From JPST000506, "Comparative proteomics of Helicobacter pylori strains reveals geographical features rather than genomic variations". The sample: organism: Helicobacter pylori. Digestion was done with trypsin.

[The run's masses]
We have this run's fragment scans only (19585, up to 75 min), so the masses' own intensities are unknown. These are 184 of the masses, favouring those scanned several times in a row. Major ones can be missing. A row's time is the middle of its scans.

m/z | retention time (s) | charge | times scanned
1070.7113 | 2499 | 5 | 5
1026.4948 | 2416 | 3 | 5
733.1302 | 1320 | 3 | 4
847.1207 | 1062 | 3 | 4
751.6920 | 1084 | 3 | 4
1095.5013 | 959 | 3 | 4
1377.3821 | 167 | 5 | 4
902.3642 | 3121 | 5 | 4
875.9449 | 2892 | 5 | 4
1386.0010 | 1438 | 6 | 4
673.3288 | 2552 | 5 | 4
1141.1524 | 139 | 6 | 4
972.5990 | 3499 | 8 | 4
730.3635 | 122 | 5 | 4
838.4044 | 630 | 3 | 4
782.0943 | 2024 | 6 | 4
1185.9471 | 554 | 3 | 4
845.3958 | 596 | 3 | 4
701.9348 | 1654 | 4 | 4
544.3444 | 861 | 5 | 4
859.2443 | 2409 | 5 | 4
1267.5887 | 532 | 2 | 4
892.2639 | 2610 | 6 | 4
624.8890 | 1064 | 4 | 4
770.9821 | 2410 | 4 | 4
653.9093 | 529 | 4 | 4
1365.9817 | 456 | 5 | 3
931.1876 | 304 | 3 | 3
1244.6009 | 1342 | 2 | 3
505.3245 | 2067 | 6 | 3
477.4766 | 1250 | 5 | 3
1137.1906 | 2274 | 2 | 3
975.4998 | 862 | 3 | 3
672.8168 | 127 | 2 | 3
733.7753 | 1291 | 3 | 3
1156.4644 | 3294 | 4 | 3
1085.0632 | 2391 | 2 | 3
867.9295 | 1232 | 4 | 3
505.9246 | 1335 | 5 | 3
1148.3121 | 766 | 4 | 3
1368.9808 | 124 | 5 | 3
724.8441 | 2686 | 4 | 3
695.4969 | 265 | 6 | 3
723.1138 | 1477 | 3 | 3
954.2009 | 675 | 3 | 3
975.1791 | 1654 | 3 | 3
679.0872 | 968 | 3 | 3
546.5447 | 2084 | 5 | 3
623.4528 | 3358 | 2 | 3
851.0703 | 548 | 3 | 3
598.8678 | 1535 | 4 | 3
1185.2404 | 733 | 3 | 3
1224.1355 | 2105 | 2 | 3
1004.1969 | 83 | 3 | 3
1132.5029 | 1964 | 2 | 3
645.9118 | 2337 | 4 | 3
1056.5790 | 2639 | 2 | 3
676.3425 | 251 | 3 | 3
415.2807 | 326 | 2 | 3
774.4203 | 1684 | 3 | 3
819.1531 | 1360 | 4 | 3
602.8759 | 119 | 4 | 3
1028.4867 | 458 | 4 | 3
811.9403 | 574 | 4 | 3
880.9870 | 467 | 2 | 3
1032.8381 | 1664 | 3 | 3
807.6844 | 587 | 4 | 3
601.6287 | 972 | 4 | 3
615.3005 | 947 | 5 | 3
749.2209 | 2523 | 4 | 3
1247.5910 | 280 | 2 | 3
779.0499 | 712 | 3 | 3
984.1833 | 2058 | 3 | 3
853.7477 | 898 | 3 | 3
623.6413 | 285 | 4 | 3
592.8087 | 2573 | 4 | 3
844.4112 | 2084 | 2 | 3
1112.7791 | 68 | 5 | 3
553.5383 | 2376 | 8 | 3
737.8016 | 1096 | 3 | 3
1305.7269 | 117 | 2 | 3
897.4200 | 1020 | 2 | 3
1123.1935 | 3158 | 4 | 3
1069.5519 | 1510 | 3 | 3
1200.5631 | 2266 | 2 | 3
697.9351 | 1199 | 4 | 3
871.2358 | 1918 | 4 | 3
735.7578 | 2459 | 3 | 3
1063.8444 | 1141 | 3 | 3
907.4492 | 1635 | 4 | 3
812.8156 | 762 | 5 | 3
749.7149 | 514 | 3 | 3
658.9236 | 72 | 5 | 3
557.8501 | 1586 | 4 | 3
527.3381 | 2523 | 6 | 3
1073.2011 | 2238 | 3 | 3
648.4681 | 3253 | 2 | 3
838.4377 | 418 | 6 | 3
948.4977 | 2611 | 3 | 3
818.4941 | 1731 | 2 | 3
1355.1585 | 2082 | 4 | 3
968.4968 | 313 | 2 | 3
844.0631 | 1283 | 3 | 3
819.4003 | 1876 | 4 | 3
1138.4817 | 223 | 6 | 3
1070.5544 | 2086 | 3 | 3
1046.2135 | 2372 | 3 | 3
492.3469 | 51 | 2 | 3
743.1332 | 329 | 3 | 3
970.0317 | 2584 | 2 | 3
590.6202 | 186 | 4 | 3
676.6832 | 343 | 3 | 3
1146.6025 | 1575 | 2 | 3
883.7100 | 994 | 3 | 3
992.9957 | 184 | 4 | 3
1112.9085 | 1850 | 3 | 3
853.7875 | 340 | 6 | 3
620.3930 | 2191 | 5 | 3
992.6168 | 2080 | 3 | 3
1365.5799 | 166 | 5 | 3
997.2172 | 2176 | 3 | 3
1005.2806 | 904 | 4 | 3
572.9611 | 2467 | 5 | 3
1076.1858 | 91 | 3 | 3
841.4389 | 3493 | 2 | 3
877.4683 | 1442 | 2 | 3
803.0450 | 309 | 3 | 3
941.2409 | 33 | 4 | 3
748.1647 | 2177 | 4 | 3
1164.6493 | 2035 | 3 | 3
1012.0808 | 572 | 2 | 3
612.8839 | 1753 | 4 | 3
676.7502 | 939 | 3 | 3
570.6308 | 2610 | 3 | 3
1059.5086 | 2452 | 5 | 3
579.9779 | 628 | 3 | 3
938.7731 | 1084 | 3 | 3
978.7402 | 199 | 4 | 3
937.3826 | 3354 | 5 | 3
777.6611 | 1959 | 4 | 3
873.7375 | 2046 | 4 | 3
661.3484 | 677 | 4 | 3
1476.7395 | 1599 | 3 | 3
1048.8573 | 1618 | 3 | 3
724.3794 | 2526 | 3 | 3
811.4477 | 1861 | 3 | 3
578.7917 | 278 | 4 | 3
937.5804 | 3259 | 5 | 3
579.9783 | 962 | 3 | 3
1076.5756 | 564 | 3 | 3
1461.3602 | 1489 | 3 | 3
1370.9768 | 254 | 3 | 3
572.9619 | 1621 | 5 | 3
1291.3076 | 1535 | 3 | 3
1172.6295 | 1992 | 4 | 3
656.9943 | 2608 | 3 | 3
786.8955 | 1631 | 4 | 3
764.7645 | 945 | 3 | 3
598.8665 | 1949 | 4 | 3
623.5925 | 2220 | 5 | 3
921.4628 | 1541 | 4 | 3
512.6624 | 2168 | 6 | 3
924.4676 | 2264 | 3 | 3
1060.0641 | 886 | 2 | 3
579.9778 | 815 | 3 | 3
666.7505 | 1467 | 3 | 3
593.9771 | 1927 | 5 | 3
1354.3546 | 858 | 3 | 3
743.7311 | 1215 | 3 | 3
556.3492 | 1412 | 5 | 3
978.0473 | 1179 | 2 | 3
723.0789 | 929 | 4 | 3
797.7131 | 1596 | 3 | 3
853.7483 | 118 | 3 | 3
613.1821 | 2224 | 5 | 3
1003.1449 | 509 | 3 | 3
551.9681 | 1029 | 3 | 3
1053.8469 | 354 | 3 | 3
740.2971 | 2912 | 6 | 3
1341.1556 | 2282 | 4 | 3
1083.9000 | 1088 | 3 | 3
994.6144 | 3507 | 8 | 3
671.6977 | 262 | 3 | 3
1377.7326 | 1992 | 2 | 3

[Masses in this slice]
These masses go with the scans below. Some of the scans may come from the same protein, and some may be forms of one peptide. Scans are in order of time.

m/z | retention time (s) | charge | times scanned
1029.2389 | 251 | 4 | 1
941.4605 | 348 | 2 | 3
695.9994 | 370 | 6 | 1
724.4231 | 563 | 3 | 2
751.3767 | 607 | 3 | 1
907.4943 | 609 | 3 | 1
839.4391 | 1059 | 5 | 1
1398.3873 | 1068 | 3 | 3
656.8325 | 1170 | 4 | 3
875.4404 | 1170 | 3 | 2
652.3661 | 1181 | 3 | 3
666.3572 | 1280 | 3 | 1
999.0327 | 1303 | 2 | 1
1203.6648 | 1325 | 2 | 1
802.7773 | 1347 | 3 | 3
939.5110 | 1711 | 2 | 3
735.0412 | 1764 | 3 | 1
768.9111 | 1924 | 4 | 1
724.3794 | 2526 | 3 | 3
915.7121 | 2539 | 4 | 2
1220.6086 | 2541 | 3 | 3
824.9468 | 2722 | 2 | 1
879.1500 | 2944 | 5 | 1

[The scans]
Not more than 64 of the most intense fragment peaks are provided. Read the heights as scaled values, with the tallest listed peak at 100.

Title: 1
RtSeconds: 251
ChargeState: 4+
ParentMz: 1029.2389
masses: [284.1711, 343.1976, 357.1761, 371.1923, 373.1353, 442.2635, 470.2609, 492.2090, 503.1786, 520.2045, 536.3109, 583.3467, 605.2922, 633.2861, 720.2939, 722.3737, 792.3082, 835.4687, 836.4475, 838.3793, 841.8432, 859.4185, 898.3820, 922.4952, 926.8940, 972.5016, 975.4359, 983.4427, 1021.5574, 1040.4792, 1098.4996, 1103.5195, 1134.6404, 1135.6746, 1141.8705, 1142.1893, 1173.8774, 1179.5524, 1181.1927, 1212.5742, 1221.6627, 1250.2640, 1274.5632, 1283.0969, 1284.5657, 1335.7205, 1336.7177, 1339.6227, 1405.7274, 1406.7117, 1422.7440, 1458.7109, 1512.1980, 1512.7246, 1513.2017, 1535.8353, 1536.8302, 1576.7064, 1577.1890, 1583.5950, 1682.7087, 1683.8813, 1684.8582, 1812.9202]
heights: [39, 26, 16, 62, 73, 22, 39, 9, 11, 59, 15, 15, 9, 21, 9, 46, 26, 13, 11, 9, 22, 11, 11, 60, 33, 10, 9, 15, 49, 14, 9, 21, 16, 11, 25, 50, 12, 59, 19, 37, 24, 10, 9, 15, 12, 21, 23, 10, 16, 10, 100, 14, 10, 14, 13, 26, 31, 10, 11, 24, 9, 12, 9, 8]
First choice: GTEIVLDGIEYM[+15.9949]VLELEDILGIVGSGSC[+57.0215]C[+57.0215]HTNSHDHK (fairly high, 90%)
Source protein: a variant or close relative of Co-chaperonin GroES (groES, P0A0R3)
Fragment assignments: y2 at 284.17 | y12^2 at 720.29 | y14^2 at 792.31 | y7 at 838.38 | y15^2 at 841.84 | y16^2 at 898.38 | y17^2 at 926.89 | y8 at 975.44 | y18^2 at 983.44 | y23-NH3^2 at 1274.56 | y23^2 at 1283.10 | y24^2 at 1339.62 | y14 at 1583.60 | y15 at 1682.71

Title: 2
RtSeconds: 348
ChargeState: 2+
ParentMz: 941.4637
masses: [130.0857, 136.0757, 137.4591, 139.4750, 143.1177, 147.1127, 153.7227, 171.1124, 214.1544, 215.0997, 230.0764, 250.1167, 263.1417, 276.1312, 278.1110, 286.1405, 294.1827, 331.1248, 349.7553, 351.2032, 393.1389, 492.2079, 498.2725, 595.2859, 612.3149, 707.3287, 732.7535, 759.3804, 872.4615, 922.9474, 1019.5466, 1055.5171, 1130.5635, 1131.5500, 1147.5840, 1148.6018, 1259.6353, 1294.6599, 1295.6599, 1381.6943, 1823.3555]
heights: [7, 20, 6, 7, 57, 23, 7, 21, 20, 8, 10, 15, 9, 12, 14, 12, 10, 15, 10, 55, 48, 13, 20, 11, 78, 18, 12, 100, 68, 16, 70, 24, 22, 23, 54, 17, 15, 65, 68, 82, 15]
First choice: AVDNTSFQFLFNFGFK (high, 99%)
Source protein: Outer membrane protein (F7218_01095, A0A7K1NYL6)
Fragment assignments: y1-NH3 at 130.09 | a2 at 143.12 | y1 at 147.11 | b2 at 171.11 | internal DN at 230.08 | b3 at 286.14 | y2 at 294.18 | internal DNT at 331.12 | y3 at 351.20 | y4 at 498.27 | y5-NH3 at 595.29 | y5 at 612.31 | y6 at 759.38 | y7 at 872.46 | y8 at 1019.55 | y9-NH3 at 1130.56 | y9 at 1147.58 | y10 at 1294.66 | y10 13C at 1295.66 | y11 at 1381.69

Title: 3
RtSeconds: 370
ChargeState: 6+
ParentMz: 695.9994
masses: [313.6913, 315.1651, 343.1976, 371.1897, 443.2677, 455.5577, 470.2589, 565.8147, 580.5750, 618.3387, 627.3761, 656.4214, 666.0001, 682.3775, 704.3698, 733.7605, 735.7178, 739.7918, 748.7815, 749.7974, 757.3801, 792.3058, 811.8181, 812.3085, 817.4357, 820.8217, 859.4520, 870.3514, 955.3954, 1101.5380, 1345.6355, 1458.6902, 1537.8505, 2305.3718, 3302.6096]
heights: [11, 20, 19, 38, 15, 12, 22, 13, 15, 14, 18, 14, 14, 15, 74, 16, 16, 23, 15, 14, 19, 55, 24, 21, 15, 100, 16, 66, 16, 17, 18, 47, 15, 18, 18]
First choice: GTEIVLDGIEYM[+15.9949]VLELEDILGIVGSGSC[+57.0215]C[+57.0215]HTNSH[+57.0215]DHK (very low, 10%); GTEIVLDGIEYM[+15.9949]VLELEDILGIVGSGSC[+57.0215]C[+57.0215]H[+57.0215]TNSHDHK (very low, 10%); GTEIVLDGIEYM[+15.9949]VLELEDILGIVGSGSC[+57.0215]C[+57.0215]HTNSHDH[+57.0215]K (very low, 10%)
The peaks do not settle the modification site.
Source protein: a variant or close relative of Co-chaperonin GroES (groES, P0A0R3), if the peptide is right
Fragment assignments (top candidate): y15^3 at 580.58 | y12-H2O^2 at 739.79 | y12^2 at 748.78 | y13^2 at 792.31 | y14-H2O^2 at 811.82 | y14-NH3^2 at 812.31 | y14^2 at 820.82 | y15^2 at 870.35 | y17^2 at 955.40

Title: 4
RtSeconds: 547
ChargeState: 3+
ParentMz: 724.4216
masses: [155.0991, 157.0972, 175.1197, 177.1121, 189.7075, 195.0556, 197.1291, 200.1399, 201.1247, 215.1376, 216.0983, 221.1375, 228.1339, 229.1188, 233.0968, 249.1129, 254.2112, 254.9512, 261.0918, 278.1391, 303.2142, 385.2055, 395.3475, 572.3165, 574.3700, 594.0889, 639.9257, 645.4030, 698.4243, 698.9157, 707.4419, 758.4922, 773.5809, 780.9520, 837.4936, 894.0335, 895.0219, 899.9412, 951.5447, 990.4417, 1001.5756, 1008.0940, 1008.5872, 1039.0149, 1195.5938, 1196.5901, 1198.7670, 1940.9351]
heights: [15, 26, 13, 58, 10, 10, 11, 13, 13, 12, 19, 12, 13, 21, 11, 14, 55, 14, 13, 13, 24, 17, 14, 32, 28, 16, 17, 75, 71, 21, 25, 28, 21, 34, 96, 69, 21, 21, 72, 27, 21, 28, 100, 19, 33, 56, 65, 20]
First choice: GVLDLLNFGLKNELASLAKR (high, 99%)
Source protein: Polyisoprenoid-binding protein (DD751_01905, A0A1V3AAV3)
Fragment assignments: b2 at 157.10 | y1 at 175.12 | y2 at 303.21 | b4 at 385.21 | y5 at 574.37 | y6 at 645.40 | y7 at 758.49 | y14^2 at 780.95 | y15^2 at 837.49 | y16^2 at 894.03 | y17^2 at 951.54 | y9 at 1001.58 | y18^2 at 1008.09

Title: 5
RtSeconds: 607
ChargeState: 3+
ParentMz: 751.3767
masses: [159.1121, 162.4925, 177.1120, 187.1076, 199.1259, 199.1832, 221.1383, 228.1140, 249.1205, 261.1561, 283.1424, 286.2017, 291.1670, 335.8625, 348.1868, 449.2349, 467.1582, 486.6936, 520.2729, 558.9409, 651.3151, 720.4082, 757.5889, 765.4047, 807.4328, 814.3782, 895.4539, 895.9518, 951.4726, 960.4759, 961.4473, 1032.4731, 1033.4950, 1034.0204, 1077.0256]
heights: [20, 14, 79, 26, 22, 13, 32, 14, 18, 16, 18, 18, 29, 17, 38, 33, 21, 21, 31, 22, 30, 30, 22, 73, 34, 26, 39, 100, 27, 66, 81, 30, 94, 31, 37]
First choice: VSFENFINRLAFYMATGSGK (high, 99%)
Source protein: DEAD/DEAH box helicase family protein (HG562_06735, A0AAE7P8U6)
Fragment assignments: a2 at 159.11 | b2 at 187.11 | y3 at 291.17 | y4 at 348.19 | y5 at 449.23 | y6 at 520.27 | y7 at 651.32 | y8 at 814.38 | y16^2 at 895.45 | b8 at 951.47 | y9 at 961.45 | y10 at 1032.47 | y18^2 at 1033.50 | y19^2 at 1077.03

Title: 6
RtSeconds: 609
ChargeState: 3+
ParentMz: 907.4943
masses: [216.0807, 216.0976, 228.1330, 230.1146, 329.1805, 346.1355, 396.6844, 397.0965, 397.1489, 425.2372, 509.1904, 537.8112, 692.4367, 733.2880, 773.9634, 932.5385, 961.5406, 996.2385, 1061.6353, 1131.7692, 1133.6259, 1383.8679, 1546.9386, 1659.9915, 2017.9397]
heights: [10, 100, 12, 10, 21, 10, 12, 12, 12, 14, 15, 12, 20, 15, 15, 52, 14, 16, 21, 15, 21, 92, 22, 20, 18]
First choice: TNLESDC[+57.0215]QLLYPLLKPLFLSDLK (fairly high, 90%)
Source protein: Hydrogenase assembly protein HupF (AM496_00955, A0ABD4B7D0)
Fragment assignments: b2 at 216.10 | internal NL at 228.13 | b3 at 329.18 | y12^2 at 692.44 | y13^2 at 773.96 | y8 at 932.54 | y12 at 1383.87 | y13 at 1546.94 | y14 at 1659.99

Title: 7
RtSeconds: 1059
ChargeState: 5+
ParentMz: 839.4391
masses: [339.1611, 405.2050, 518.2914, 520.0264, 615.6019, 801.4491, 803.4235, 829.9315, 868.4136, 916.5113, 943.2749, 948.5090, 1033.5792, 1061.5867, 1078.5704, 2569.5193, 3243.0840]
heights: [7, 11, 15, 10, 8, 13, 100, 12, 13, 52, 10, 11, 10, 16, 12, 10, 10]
First choice: IVGETIYLTAIQEDSHVIAPASTPIDEEGNILGDLIETR (low, 55%)
Source protein: a variant or close relative of Bifunctional DNA-directed RNA polymerase subunit beta-beta' (rpoBC, O25806), if the peptide is right
Fragment assignments: y3 at 405.21 | y4 at 518.29 | y7 at 803.42 | y8 at 916.51 | b10 at 1061.59

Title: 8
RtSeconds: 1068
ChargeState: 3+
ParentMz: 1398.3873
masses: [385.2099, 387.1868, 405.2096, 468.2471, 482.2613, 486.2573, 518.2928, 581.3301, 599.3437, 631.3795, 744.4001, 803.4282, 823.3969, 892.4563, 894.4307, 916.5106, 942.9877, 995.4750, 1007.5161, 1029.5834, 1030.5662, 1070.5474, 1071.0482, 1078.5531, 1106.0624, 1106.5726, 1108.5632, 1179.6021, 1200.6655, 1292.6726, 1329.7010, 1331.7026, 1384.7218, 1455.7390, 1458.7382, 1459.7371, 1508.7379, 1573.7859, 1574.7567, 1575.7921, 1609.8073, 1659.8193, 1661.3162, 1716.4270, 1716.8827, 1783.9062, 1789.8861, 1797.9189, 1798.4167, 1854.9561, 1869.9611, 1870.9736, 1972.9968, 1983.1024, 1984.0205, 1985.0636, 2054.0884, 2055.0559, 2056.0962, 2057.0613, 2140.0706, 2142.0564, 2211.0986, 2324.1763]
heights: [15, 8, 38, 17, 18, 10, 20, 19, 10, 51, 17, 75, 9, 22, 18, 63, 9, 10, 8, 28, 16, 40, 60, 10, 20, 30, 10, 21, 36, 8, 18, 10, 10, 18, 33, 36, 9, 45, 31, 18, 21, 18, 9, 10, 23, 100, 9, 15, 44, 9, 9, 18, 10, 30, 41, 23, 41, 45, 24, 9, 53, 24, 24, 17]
First choice: VVGETIYLTAIQEDSHIIAPASTPIDEEGNILGDLIETR (high, 99%)
Source protein: Bifunctional DNA-directed RNA polymerase subunit beta-beta' (rpoBC, O25806)
Fragment assignments: b4 at 385.21 | internal VGET at 387.19 | y3 at 405.21 | b5-H2O at 468.25 | b5 at 486.26 | y4 at 518.29 | b6-H2O at 581.33 | b6 at 599.34 | y5 at 631.38 | b7-H2O at 744.40 | y7 at 803.43 | y16^2 at 892.46 | y8 at 916.51 | y17^2 at 942.99 | y9 at 1029.58 | y20^2 at 1070.55 | y20^2 13C at 1071.05 | y21^2 at 1106.06 | y21^2 13C at 1106.57 | y11 at 1200.67 | y12 at 1329.70 | y13 at 1458.74 | y13 13C at 1459.74 | y28-NH3^2 at 1508.74 | y14 at 1573.79 | y31^2 at 1659.82 | y16 at 1783.91 | y33^2 at 1797.92 | y33^2 13C at 1798.42 | b17 at 1869.96 | b17 13C at 1870.97 | b19 at 2054.09 | y20 at 2140.07 | y21 at 2211.10 | y22 at 2324.18

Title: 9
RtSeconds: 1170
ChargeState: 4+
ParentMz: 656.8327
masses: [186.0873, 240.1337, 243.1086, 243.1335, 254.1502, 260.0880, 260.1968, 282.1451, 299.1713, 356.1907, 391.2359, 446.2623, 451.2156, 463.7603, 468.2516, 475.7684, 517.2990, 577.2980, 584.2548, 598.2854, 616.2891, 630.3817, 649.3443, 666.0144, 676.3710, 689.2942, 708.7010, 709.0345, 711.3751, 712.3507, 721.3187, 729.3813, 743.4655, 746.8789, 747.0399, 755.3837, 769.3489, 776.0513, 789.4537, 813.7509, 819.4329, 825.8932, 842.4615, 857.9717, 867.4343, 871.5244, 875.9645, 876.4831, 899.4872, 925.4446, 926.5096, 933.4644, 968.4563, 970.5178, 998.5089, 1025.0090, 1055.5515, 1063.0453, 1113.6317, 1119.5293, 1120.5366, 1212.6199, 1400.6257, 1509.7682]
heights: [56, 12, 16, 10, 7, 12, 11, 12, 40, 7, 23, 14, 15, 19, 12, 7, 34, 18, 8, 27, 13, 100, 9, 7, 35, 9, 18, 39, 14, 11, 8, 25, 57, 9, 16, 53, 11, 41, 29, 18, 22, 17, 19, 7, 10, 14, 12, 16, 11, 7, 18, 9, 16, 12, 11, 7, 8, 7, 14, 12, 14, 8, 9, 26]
First choice: NALSDGANMLKPDELEHLVADMLK (high, 99%)
Source protein: a variant or close relative of 2-dehydro-3-deoxyphosphooctonate aldolase (kdsA, P56060)
Fragment assignments: b2 at 186.09 | internal GAN at 243.11 | internal EL at 243.13 | internal SDG at 260.09 | y2 at 260.20 | b3-NH3 at 282.15 | b3 at 299.17 | y3 at 391.24 | y8^2 at 463.76 | y5 at 577.30 | internal PDELE at 584.25 | b12-NH3^2 at 598.29 | y11^2 at 649.34 | y17^3 at 666.01 | y6 at 676.37 | y19^3 at 708.70 | y19^3 13C at 709.03 | internal PDELEH at 721.32 | y13-NH3^2 at 746.88 | y20^3 at 747.04 | y13^2 at 755.38 | y21^3 at 776.05 | y7 at 789.45 | y22^3 at 813.75 | y14^2 at 819.43 | y15^2 at 875.96 | y8 at 926.51 | y17^2 at 998.51 | y9 at 1055.55 | b12 at 1212.62 | y13 at 1509.77

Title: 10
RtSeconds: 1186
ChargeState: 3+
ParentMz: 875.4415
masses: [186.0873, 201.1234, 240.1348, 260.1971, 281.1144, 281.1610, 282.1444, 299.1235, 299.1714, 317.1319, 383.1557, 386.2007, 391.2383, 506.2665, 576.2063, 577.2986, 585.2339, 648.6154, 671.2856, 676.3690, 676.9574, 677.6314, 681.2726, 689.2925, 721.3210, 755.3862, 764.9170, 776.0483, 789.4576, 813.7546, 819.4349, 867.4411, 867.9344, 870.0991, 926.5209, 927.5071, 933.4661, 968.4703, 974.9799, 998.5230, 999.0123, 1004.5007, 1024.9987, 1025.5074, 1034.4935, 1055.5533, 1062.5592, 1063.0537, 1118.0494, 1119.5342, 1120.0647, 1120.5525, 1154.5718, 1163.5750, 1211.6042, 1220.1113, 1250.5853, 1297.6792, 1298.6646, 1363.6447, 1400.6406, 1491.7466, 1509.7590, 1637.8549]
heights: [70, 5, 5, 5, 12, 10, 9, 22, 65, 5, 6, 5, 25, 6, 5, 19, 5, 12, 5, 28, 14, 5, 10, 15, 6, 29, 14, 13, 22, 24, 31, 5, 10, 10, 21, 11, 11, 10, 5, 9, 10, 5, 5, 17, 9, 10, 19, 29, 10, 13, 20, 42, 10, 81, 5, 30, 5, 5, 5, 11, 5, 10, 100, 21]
Same neutral mass as scan 9, in a different charge state and at about the same time. Shared peaks include scan 9's y7, y8, y9, y13, y13^2, y14^2, y17^2 and y21^3.
First choice: NALSDGANMLKPDELEHLVADMLK (high, 99%)
Source protein: a variant or close relative of 2-dehydro-3-deoxyphosphooctonate aldolase (kdsA, P56060)
Fragment assignments: b2 at 186.09 | internal LS at 201.12 | y2 at 260.20 | b3-H2O at 281.16 | b3-NH3 at 282.14 | b3 at 299.17 | b4 at 386.20 | y3 at 391.24 | y4 at 506.27 | y5 at 577.30 | y6 at 676.37 | y13^2 at 755.39 | y21^3 at 776.05 | y7 at 789.46 | y14^2 at 819.43 | y8 at 926.52 | b18^2 at 974.98 | y17^2 at 998.52 | y18-NH3^2 at 1025.51 | y9 at 1055.55 | y19^2 at 1062.56 | y19^2 13C at 1063.05 | y20^2 at 1120.06 | y21-H2O^2 at 1154.57 | y21^2 at 1163.58 | y22-NH3^2 at 1211.60 | y22^2 at 1220.11 | y11 at 1297.68 | y13-H2O at 1491.75 | y13 at 1509.76 | y14 at 1637.85

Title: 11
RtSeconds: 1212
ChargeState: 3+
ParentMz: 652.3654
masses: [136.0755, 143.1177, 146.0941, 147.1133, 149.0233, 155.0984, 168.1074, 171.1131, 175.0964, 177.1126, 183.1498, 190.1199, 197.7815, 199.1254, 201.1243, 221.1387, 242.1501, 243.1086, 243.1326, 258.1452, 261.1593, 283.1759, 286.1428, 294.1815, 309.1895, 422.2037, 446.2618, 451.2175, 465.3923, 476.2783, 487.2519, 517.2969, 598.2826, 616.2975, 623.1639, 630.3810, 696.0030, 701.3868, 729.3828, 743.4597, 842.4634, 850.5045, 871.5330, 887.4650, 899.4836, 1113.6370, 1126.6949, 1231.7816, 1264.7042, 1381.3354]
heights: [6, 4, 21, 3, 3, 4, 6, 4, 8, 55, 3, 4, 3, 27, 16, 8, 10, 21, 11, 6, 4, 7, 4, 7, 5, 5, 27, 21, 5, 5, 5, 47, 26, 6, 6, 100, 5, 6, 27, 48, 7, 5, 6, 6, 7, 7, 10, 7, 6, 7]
First choice: EPLEFIIGANQIIAGLEK (high, 99%)
Source protein: a variant or close relative of FKBP-type peptidyl-prolyl cis-trans isomerase SlyD (slyD, O25748)
Fragment assignments: internal IG-CO at 143.12 | y1 at 147.11 | internal IG at 171.11 | internal QI at 242.15 | internal NQ at 243.11 | internal LE at 243.13 | y2-H2O at 258.15 | internal FI at 261.16 | y4 at 446.26 | b4-H2O at 451.22 | internal PLEF at 487.25 | y5 at 517.30 | b5-H2O at 598.28 | b5 at 616.30 | y6 at 630.38 | a6 at 701.39 | b6 at 729.38 | y7 at 743.46 | b7 at 842.46 | y8 at 871.53 | b8 at 899.48 | y11 at 1113.64

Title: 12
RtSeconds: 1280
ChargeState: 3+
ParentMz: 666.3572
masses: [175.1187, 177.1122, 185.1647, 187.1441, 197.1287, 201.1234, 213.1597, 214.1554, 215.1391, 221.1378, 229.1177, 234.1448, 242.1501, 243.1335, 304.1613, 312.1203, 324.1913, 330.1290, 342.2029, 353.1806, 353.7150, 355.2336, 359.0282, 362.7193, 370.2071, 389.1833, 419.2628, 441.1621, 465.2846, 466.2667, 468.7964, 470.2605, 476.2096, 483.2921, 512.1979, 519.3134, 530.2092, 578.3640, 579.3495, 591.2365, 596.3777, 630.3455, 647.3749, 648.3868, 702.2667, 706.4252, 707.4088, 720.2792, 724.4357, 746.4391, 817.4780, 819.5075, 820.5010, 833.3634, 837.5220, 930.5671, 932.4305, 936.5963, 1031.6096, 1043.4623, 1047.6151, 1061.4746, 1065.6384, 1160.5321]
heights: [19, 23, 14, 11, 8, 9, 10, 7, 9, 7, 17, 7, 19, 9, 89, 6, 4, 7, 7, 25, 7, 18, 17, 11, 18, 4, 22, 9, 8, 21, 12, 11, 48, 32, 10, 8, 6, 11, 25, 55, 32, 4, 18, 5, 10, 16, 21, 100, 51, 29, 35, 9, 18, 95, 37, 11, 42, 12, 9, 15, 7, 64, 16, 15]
First choice: QLQLIQLVEVLEDGDER (high, 99%)
Source protein: Transcription termination/antitermination protein NusA (nusA, A0AB74KLM4)
Fragment assignments: y1 at 175.12 | internal LV-CO at 185.16 | internal VE-CO at 201.12 | internal LV at 213.16 | a2 at 214.16 | internal LE-CO at 215.14 | internal VE at 229.12 | b2 at 242.15 | internal LE at 243.13 | y2 at 304.16 | internal LVE-H2O at 324.19 | internal LVE at 342.20 | b3-NH3 at 353.18 | internal LQL at 355.23 | b3 at 370.21 | b4-H2O at 465.28 | b4-NH3 at 466.27 | internal QLVE at 470.26 | y4 at 476.21 | b4 at 483.29 | b5-H2O at 578.36 | b5-NH3 at 579.35 | y5 at 591.24 | b5 at 596.38 | y6-H2O at 702.27 | b6-H2O at 706.43 | b6-NH3 at 707.41 | y6 at 720.28 | b6 at 724.44 | b7-H2O at 819.51 | y7 at 833.36 | b7 at 837.52 | y8 at 932.43 | b8 at 936.60 | y9-H2O at 1043.46 | b9-H2O at 1047.62 | y9 at 1061.47 | b9 at 1065.64 | y10 at 1160.53

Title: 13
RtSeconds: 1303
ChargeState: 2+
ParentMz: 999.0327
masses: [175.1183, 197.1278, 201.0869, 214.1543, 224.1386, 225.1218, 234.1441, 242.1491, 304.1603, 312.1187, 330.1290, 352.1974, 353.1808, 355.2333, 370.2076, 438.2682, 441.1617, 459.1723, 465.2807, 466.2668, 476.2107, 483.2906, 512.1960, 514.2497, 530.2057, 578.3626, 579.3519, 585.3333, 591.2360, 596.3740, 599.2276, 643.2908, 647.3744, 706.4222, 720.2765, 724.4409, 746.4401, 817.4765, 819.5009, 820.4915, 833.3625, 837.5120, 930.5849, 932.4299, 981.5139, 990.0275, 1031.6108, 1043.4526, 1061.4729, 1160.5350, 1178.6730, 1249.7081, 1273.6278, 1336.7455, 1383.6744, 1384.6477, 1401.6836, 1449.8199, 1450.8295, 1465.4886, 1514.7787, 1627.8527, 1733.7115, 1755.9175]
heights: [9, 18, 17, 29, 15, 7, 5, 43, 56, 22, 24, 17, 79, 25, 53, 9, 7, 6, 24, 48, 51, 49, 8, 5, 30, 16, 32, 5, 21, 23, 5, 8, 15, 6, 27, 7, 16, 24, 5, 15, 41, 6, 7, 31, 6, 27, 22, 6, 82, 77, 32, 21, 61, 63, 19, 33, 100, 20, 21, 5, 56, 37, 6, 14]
Same neutral mass as scan 12, in a different charge state and at about the same time. Shared peaks include that scan's y2, y4, y5, y6, y7, y8, y9 and y10.
First choice: QLQLIQLVEVLEDGDER (high, 99%)
Source protein: Transcription termination/antitermination protein NusA (nusA, A0AB74KLM4)
Fragment assignments: y1 at 175.12 | a2 at 214.15 | b2-H2O at 224.14 | b2-NH3 at 225.12 | b2 at 242.15 | y2 at 304.16 | b3-H2O at 352.20 | b3-NH3 at 353.18 | internal LQL at 355.23 | b3 at 370.21 | b4-H2O at 465.28 | b4-NH3 at 466.27 | y4 at 476.21 | b4 at 483.29 | b5-H2O at 578.36 | b5-NH3 at 579.35 | y5 at 591.24 | b5 at 596.37 | b6-H2O at 706.42 | y6 at 720.28 | b6 at 724.44 | b7-H2O at 819.50 | b7-NH3 at 820.49 | y7 at 833.36 | b7 at 837.51 | y8 at 932.43 | prec-H2O^2 at 990.03 | y9-H2O at 1043.45 | y9 at 1061.47 | y10 at 1160.54 | y11 at 1273.63 | y12-H2O at 1383.67 | y12-NH3 at 1384.65 | y12 at 1401.68 | y13 at 1514.78 | y14 at 1627.85 | y15 at 1755.92

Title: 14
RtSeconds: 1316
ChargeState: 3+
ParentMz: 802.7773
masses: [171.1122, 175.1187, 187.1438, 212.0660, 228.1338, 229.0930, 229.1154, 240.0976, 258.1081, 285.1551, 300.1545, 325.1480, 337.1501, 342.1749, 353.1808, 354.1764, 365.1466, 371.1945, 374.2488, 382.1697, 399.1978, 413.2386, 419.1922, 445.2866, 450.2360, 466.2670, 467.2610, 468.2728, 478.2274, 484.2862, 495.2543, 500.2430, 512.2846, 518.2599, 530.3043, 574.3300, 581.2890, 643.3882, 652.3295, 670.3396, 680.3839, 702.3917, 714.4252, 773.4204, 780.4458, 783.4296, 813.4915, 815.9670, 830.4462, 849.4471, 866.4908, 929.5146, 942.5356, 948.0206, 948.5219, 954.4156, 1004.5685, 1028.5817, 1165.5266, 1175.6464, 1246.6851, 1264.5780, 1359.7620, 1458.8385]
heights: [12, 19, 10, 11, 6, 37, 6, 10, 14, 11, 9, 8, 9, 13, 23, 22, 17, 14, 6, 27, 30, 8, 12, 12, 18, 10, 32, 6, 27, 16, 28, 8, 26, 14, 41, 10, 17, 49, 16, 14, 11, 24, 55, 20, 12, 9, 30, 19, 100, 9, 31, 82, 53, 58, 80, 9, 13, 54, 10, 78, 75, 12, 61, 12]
First choice: GLNNIYTATVLAFVVGAQEAAKR (high, 99%)
Source protein: Enoyl-ACP reductase (RGC63_04430, A0A2A6VZN0)
Fragment assignments: b2 at 171.11 | y1 at 175.12 | internal LN at 228.13 | internal NN at 229.09 | internal QE-H2O at 240.10 | internal QE at 258.11 | b3 at 285.16 | internal LNN at 342.17 | y3 at 374.25 | b4-NH3 at 382.17 | b4 at 399.20 | y4 at 445.29 | a5 at 484.29 | b5-NH3 at 495.25 | b5 at 512.28 | y5 at 574.33 | y13^2 at 680.38 | y6 at 702.39 | y7 at 773.42 | y15^2 at 780.45 | y16^2 at 815.97 | y8 at 830.45 | y17^2 at 866.49 | y9 at 929.51 | y18^2 at 948.02 | y18^2 13C at 948.52 | y19^2 at 1004.57 | y10 at 1028.58 | y11 at 1175.65 | y12 at 1246.69 | y13 at 1359.76 | y14 at 1458.84

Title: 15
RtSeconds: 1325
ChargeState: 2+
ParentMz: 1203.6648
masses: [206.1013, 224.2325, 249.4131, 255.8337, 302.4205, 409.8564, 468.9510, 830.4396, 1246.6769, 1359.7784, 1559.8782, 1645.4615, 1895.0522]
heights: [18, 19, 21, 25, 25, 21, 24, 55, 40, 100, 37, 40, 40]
Same neutral mass as scan 14, in a different charge state and at about the same time. Shared peaks include scan 14's y8, y12 and y13.
First choice: GLNNIYTATVLAFVVGAQEAAKR (low, 60%)
Source protein: Enoyl-ACP reductase (RGC63_04430, A0A2A6VZN0), if the peptide is right
Fragment assignments: y8 at 830.44 | y12 at 1246.68 | y13 at 1359.78 | y15 at 1559.88 | y18 at 1895.05

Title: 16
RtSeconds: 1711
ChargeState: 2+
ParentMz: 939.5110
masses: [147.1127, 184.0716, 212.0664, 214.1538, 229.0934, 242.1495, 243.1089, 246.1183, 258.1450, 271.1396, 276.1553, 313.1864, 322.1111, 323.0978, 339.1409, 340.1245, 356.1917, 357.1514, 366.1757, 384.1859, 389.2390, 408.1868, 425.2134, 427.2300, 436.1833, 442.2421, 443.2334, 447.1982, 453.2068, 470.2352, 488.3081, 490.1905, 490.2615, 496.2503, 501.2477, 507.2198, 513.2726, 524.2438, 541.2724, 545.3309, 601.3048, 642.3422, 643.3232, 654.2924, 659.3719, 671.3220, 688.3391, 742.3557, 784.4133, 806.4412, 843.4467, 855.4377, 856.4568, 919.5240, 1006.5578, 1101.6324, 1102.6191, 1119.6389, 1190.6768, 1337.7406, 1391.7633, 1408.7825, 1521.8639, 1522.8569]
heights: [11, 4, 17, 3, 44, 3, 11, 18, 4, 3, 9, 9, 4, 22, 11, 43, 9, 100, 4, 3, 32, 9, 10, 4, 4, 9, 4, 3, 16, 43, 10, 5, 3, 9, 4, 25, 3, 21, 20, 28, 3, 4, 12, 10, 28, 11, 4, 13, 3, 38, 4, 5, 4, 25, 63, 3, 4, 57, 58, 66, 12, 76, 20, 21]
First choice: NNQLAFALSLFNGVLEK (high, 99%)
Source protein: Transcription antitermination protein NusB (nusB, A0A1A9HDK7)
Fragment assignments: y1 at 147.11 | b2-NH3 at 212.07 | internal QL-CO at 214.15 | b2 at 229.09 | internal QL at 242.15 | internal NQ at 243.11 | y2-H2O at 258.15 | internal NGV at 271.14 | y2 at 276.16 | internal QLA at 313.19 | b3-H2O at 339.14 | b3-NH3 at 340.12 | internal NQL at 356.19 | b3 at 357.15 | y3 at 389.24 | internal NQLA at 427.23 | a4 at 442.24 | b4-NH3 at 453.21 | b4 at 470.24 | y4 at 488.31 | b5-NH3 at 524.24 | b5 at 541.27 | y5 at 545.33 | y6-NH3 at 642.34 | y6 at 659.37 | b6 at 688.34 | b7-NH3 at 742.36 | y7 at 806.44 | b8-NH3 at 855.44 | y8 at 919.52 | y9 at 1006.56 | y10-H2O at 1101.63 | y10-NH3 at 1102.62 | y10 at 1119.64 | y11 at 1190.68 | y12 at 1337.74 | y13-NH3 at 1391.76 | y13 at 1408.78 | y14 at 1521.86 | y14 13C at 1522.86

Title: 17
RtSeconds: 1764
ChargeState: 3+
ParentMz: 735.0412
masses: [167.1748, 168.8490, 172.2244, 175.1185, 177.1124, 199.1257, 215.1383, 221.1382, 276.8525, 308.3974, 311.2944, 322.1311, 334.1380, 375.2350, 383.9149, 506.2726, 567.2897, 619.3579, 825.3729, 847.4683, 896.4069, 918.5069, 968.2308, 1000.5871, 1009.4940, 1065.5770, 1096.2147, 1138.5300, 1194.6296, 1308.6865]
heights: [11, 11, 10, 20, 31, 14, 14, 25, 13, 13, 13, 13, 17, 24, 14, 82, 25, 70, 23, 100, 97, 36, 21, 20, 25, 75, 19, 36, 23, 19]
First choice: TTHNIEEAIEFADILMSLR (high, 99%)
Source protein: Aspartate carbamoyltransferase (pyrB, A0AAE5U823)
Fragment assignments: y1 at 175.12 | internal FAD at 334.14 | y3 at 375.24 | y4 at 506.27 | b5 at 567.29 | y5 at 619.36 | b7 at 825.37 | y7 at 847.47 | b8 at 896.41 | y8 at 918.51 | b9 at 1009.49 | y9 at 1065.58 | b10 at 1138.53 | y10 at 1194.63

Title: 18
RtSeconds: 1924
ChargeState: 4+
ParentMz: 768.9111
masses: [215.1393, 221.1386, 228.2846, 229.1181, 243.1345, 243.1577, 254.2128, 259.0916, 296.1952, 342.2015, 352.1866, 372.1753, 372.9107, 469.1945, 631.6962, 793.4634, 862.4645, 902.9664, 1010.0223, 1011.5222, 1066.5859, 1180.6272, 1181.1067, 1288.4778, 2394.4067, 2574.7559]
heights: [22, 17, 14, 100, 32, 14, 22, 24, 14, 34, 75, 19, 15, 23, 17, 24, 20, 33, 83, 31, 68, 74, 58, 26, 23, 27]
First choice: DLLEEIDLITLLQSLKEEVKDTNSDAK (low, 60%)
Source protein: Bifunctional DNA-directed RNA polymerase subunit beta-beta' (rpoBC, O25806), if the peptide is right
Fragment assignments: internal IT at 215.14 | b2 at 229.12 | internal LE at 243.13 | internal EE at 259.09 | b3 at 342.20 | internal LEE at 372.18 | y16^2 at 902.97 | y18^2 at 1010.02 | y21^2 at 1180.63

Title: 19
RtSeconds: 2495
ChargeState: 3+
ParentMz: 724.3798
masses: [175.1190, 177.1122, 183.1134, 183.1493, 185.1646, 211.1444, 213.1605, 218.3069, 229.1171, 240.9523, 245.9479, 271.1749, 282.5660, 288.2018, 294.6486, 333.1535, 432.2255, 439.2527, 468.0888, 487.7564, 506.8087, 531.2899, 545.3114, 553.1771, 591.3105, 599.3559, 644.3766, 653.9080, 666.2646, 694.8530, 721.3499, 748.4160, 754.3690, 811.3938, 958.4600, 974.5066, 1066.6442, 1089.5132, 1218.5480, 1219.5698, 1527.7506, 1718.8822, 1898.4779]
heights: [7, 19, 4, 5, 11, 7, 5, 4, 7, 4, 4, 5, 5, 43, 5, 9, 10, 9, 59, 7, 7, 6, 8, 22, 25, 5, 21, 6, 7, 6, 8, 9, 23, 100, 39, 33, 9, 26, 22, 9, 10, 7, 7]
First choice: IVNAFVPLVEMFGYSTDLR (high, 99%)
Source protein: Elongation factor G (fusA, P56002)
Fragment assignments: y1 at 175.12 | internal PL-CO at 183.15 | a2 at 185.16 | internal PL at 211.14 | b2 at 213.16 | internal VE at 229.12 | y2-NH3 at 271.17 | y2 at 288.20 | internal NAF at 333.15 | internal VNAF at 432.23 | internal PLVE at 439.25 | b5 at 545.31 | y5 at 591.31 | b6 at 644.38 | y6 at 754.37 | y7 at 811.39 | y8 at 958.46 | y9 at 1089.51 | y10 at 1218.55 | y13 at 1527.75

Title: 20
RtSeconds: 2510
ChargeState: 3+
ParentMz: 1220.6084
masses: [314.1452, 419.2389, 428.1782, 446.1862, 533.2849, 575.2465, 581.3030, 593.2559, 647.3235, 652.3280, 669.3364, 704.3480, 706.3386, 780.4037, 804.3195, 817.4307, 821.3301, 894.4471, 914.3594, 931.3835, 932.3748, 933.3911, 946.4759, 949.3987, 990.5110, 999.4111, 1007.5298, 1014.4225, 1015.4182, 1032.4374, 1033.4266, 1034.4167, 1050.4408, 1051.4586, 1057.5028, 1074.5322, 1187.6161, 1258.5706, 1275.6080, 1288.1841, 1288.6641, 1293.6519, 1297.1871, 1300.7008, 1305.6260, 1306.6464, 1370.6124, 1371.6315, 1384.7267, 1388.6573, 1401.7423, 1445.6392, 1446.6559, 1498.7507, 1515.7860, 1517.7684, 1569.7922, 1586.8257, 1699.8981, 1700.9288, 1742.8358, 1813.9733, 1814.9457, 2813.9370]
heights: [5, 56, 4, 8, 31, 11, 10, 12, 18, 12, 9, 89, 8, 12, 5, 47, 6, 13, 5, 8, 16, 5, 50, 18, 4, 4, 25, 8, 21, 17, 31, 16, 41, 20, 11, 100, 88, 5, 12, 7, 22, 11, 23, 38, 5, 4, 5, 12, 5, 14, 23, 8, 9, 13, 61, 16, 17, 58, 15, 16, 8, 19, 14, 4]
First choice: TSTADFNNQTPQINQAQTLANTLIQELGNNPFR (fairly high, 90%)
Source protein: a variant or close relative of HopQ (hopQ, Q3KRW4)
Fragment assignments: internal NQA at 314.15 | y3 at 419.24 | y4 at 533.28 | internal PQINQ at 581.30 | y5 at 647.32 | y6 at 704.35 | y7 at 817.43 | y8 at 946.48 | y9-NH3 at 1057.50 | y9 at 1074.53 | y10 at 1187.62 | y11 at 1300.70 | y12-NH3 at 1384.73 | y12 at 1401.74 | y13-NH3 at 1498.75 | y13 at 1515.79 | y14-NH3 at 1569.79 | y14 at 1586.83 | y15 at 1699.90

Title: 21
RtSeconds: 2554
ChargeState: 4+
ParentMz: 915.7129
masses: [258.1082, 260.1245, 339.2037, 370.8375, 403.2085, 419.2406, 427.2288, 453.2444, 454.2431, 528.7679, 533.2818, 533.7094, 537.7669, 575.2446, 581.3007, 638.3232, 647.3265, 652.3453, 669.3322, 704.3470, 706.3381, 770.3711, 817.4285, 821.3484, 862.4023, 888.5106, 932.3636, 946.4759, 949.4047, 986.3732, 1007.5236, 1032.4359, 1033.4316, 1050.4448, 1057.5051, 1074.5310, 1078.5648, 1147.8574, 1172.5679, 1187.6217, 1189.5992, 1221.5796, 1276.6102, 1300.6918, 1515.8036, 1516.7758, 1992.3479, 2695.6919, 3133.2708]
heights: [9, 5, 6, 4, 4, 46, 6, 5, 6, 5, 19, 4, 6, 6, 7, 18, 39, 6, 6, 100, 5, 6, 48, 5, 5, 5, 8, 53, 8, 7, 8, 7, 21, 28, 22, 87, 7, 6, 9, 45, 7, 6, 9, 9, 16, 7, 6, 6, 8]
Same neutral mass as scan 20, at another charge. Recurring here: that scan's y5, y6, y7, y8, y9, y10, y11 and y13.
First choice: TSTADFNNQTPQINQAQTLANTLIQELGNNPFR (fairly high, 90%)
Source protein: a variant or close relative of HopQ (hopQ, Q3KRW4)
Fragment assignments: internal QE at 258.11 | internal STA at 260.12 | internal PQI at 339.20 | y3 at 419.24 | internal INQA at 427.23 | internal PQIN at 453.24 | y9-H2O^2 at 528.77 | y4 at 533.28 | y9^2 at 537.77 | internal PQINQ at 581.30 | y5 at 647.33 | internal PQINQA at 652.35 | y6 at 704.35 | y7 at 817.43 | y8 at 946.48 | y9-NH3 at 1057.51 | y9 at 1074.53 | y10 at 1187.62 | y11 at 1300.69 | y13 at 1515.80

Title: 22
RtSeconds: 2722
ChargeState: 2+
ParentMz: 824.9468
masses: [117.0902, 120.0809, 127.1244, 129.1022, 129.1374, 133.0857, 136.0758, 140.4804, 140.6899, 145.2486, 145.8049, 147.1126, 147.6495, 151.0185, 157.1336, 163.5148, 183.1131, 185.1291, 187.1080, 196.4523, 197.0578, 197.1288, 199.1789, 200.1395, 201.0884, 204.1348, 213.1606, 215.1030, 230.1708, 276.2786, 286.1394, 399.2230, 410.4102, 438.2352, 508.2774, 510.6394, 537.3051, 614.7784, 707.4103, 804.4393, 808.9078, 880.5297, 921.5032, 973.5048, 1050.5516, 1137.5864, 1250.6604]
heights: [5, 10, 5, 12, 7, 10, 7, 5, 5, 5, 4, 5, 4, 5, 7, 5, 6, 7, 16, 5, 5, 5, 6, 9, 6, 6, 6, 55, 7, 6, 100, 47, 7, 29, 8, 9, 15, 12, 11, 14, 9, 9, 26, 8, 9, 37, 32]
First choice: DVAILSEVDGIVSFGK (high, 99%)
Source protein: Bifunctional DNA-directed RNA polymerase subunit beta-beta' (rpoBC, O25806)
Fragment assignments: F immonium at 120.08 | y1-H2O at 129.10 | y1 at 147.11 | internal AI-CO at 157.13 | internal AI at 185.13 | a2 at 187.11 | y2 at 204.13 | internal IV at 213.16 | b2 at 215.10 | b3 at 286.14 | b4 at 399.22 | y4 at 438.24 | y5 at 537.31 | y7 at 707.41 | y8-H2O at 804.44 | y9 at 921.50 | y10 at 1050.55 | y11 at 1137.59 | y12 at 1250.66

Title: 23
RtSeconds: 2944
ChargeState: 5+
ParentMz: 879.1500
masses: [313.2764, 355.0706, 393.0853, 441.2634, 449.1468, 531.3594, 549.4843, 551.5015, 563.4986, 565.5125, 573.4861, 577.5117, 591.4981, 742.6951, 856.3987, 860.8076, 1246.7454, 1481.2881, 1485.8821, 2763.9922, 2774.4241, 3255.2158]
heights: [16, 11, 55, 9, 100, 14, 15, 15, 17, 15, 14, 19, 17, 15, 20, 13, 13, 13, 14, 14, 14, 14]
First choice: unknown

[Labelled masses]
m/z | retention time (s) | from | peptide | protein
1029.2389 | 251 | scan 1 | GTEIVLDGIEYM[+15.9949]VLELEDILGIVGSGSC[+57.0215]C[+57.0215]HTNSHDHK | a variant or close relative of groES
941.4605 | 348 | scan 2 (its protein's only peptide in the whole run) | AVDNTSFQFLFNFGFK | Outer membrane protein (A0A7K1NYL6) (rests on one peptide)
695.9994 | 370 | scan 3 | GTEIVLDGIEYM[+15.9949]VLELEDILGIVGSGSC[+57.0215]C[+57.0215]HTNSH[+57.0215]DHK (only a guess) | a variant or close relative of groES, if the peptide is right
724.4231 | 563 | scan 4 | GVLDLLNFGLKNELASLAKR | Polyisoprenoid-binding protein (A0A1V3AAV3)
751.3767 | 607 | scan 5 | VSFENFINRLAFYMATGSGK | DEAD/DEAH box helicase family protein (A0AAE7P8U6)
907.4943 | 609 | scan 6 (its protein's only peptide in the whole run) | TNLESDC[+57.0215]QLLYPLLKPLFLSDLK | Hydrogenase assembly protein HupF (A0ABD4B7D0) (rests on one peptide)
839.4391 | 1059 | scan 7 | IVGETIYLTAIQEDSHVIAPASTPIDEEGNILGDLIETR (uncertain) | a variant or close relative of rpoBC, if the peptide is right
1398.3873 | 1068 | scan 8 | VVGETIYLTAIQEDSHIIAPASTPIDEEGNILGDLIETR | rpoBC
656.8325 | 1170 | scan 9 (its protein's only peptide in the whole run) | NALSDGANMLKPDELEHLVADMLK | a variant or close relative of kdsA (rests on one peptide)
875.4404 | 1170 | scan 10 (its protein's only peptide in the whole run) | NALSDGANMLKPDELEHLVADMLK | a variant or close relative of kdsA (rests on one peptide)
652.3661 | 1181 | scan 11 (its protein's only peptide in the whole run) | EPLEFIIGANQIIAGLEK | a variant or close relative of slyD (rests on one peptide)
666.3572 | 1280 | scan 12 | QLQLIQLVEVLEDGDER | nusA
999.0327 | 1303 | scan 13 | QLQLIQLVEVLEDGDER | nusA
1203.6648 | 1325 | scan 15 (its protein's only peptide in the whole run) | GLNNIYTATVLAFVVGAQEAAKR (uncertain) | Enoyl-ACP reductase (A0A2A6VZN0), if the peptide is right (rests on one peptide)
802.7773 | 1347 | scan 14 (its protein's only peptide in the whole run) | GLNNIYTATVLAFVVGAQEAAKR | Enoyl-ACP reductase (A0A2A6VZN0) (rests on one peptide)
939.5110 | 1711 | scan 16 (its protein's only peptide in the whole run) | NNQLAFALSLFNGVLEK | nusB (rests on one peptide)
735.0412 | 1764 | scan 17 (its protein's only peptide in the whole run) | TTHNIEEAIEFADILMSLR | pyrB (rests on one peptide)
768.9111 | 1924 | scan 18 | DLLEEIDLITLLQSLKEEVKDTNSDAK (uncertain) | rpoBC, if the peptide is right
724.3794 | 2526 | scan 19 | IVNAFVPLVEMFGYSTDLR | fusA
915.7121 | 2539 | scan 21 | TSTADFNNQTPQINQAQTLANTLIQELGNNPFR | a variant or close relative of hopQ
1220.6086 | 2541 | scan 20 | TSTADFNNQTPQINQAQTLANTLIQELGNNPFR | a variant or close relative of hopQ
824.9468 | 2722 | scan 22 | DVAILSEVDGIVSFGK | rpoBC
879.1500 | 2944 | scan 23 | unassigned | -

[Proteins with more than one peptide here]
- Scans 8 and 22: 2 peptides of Bifunctional DNA-directed RNA polymerase subunit beta-beta' (rpoBC, O25806). These scans cover residues 613-651 and 2663-2678 of its 2890 residues. Scans 7 and 18 may belong here too.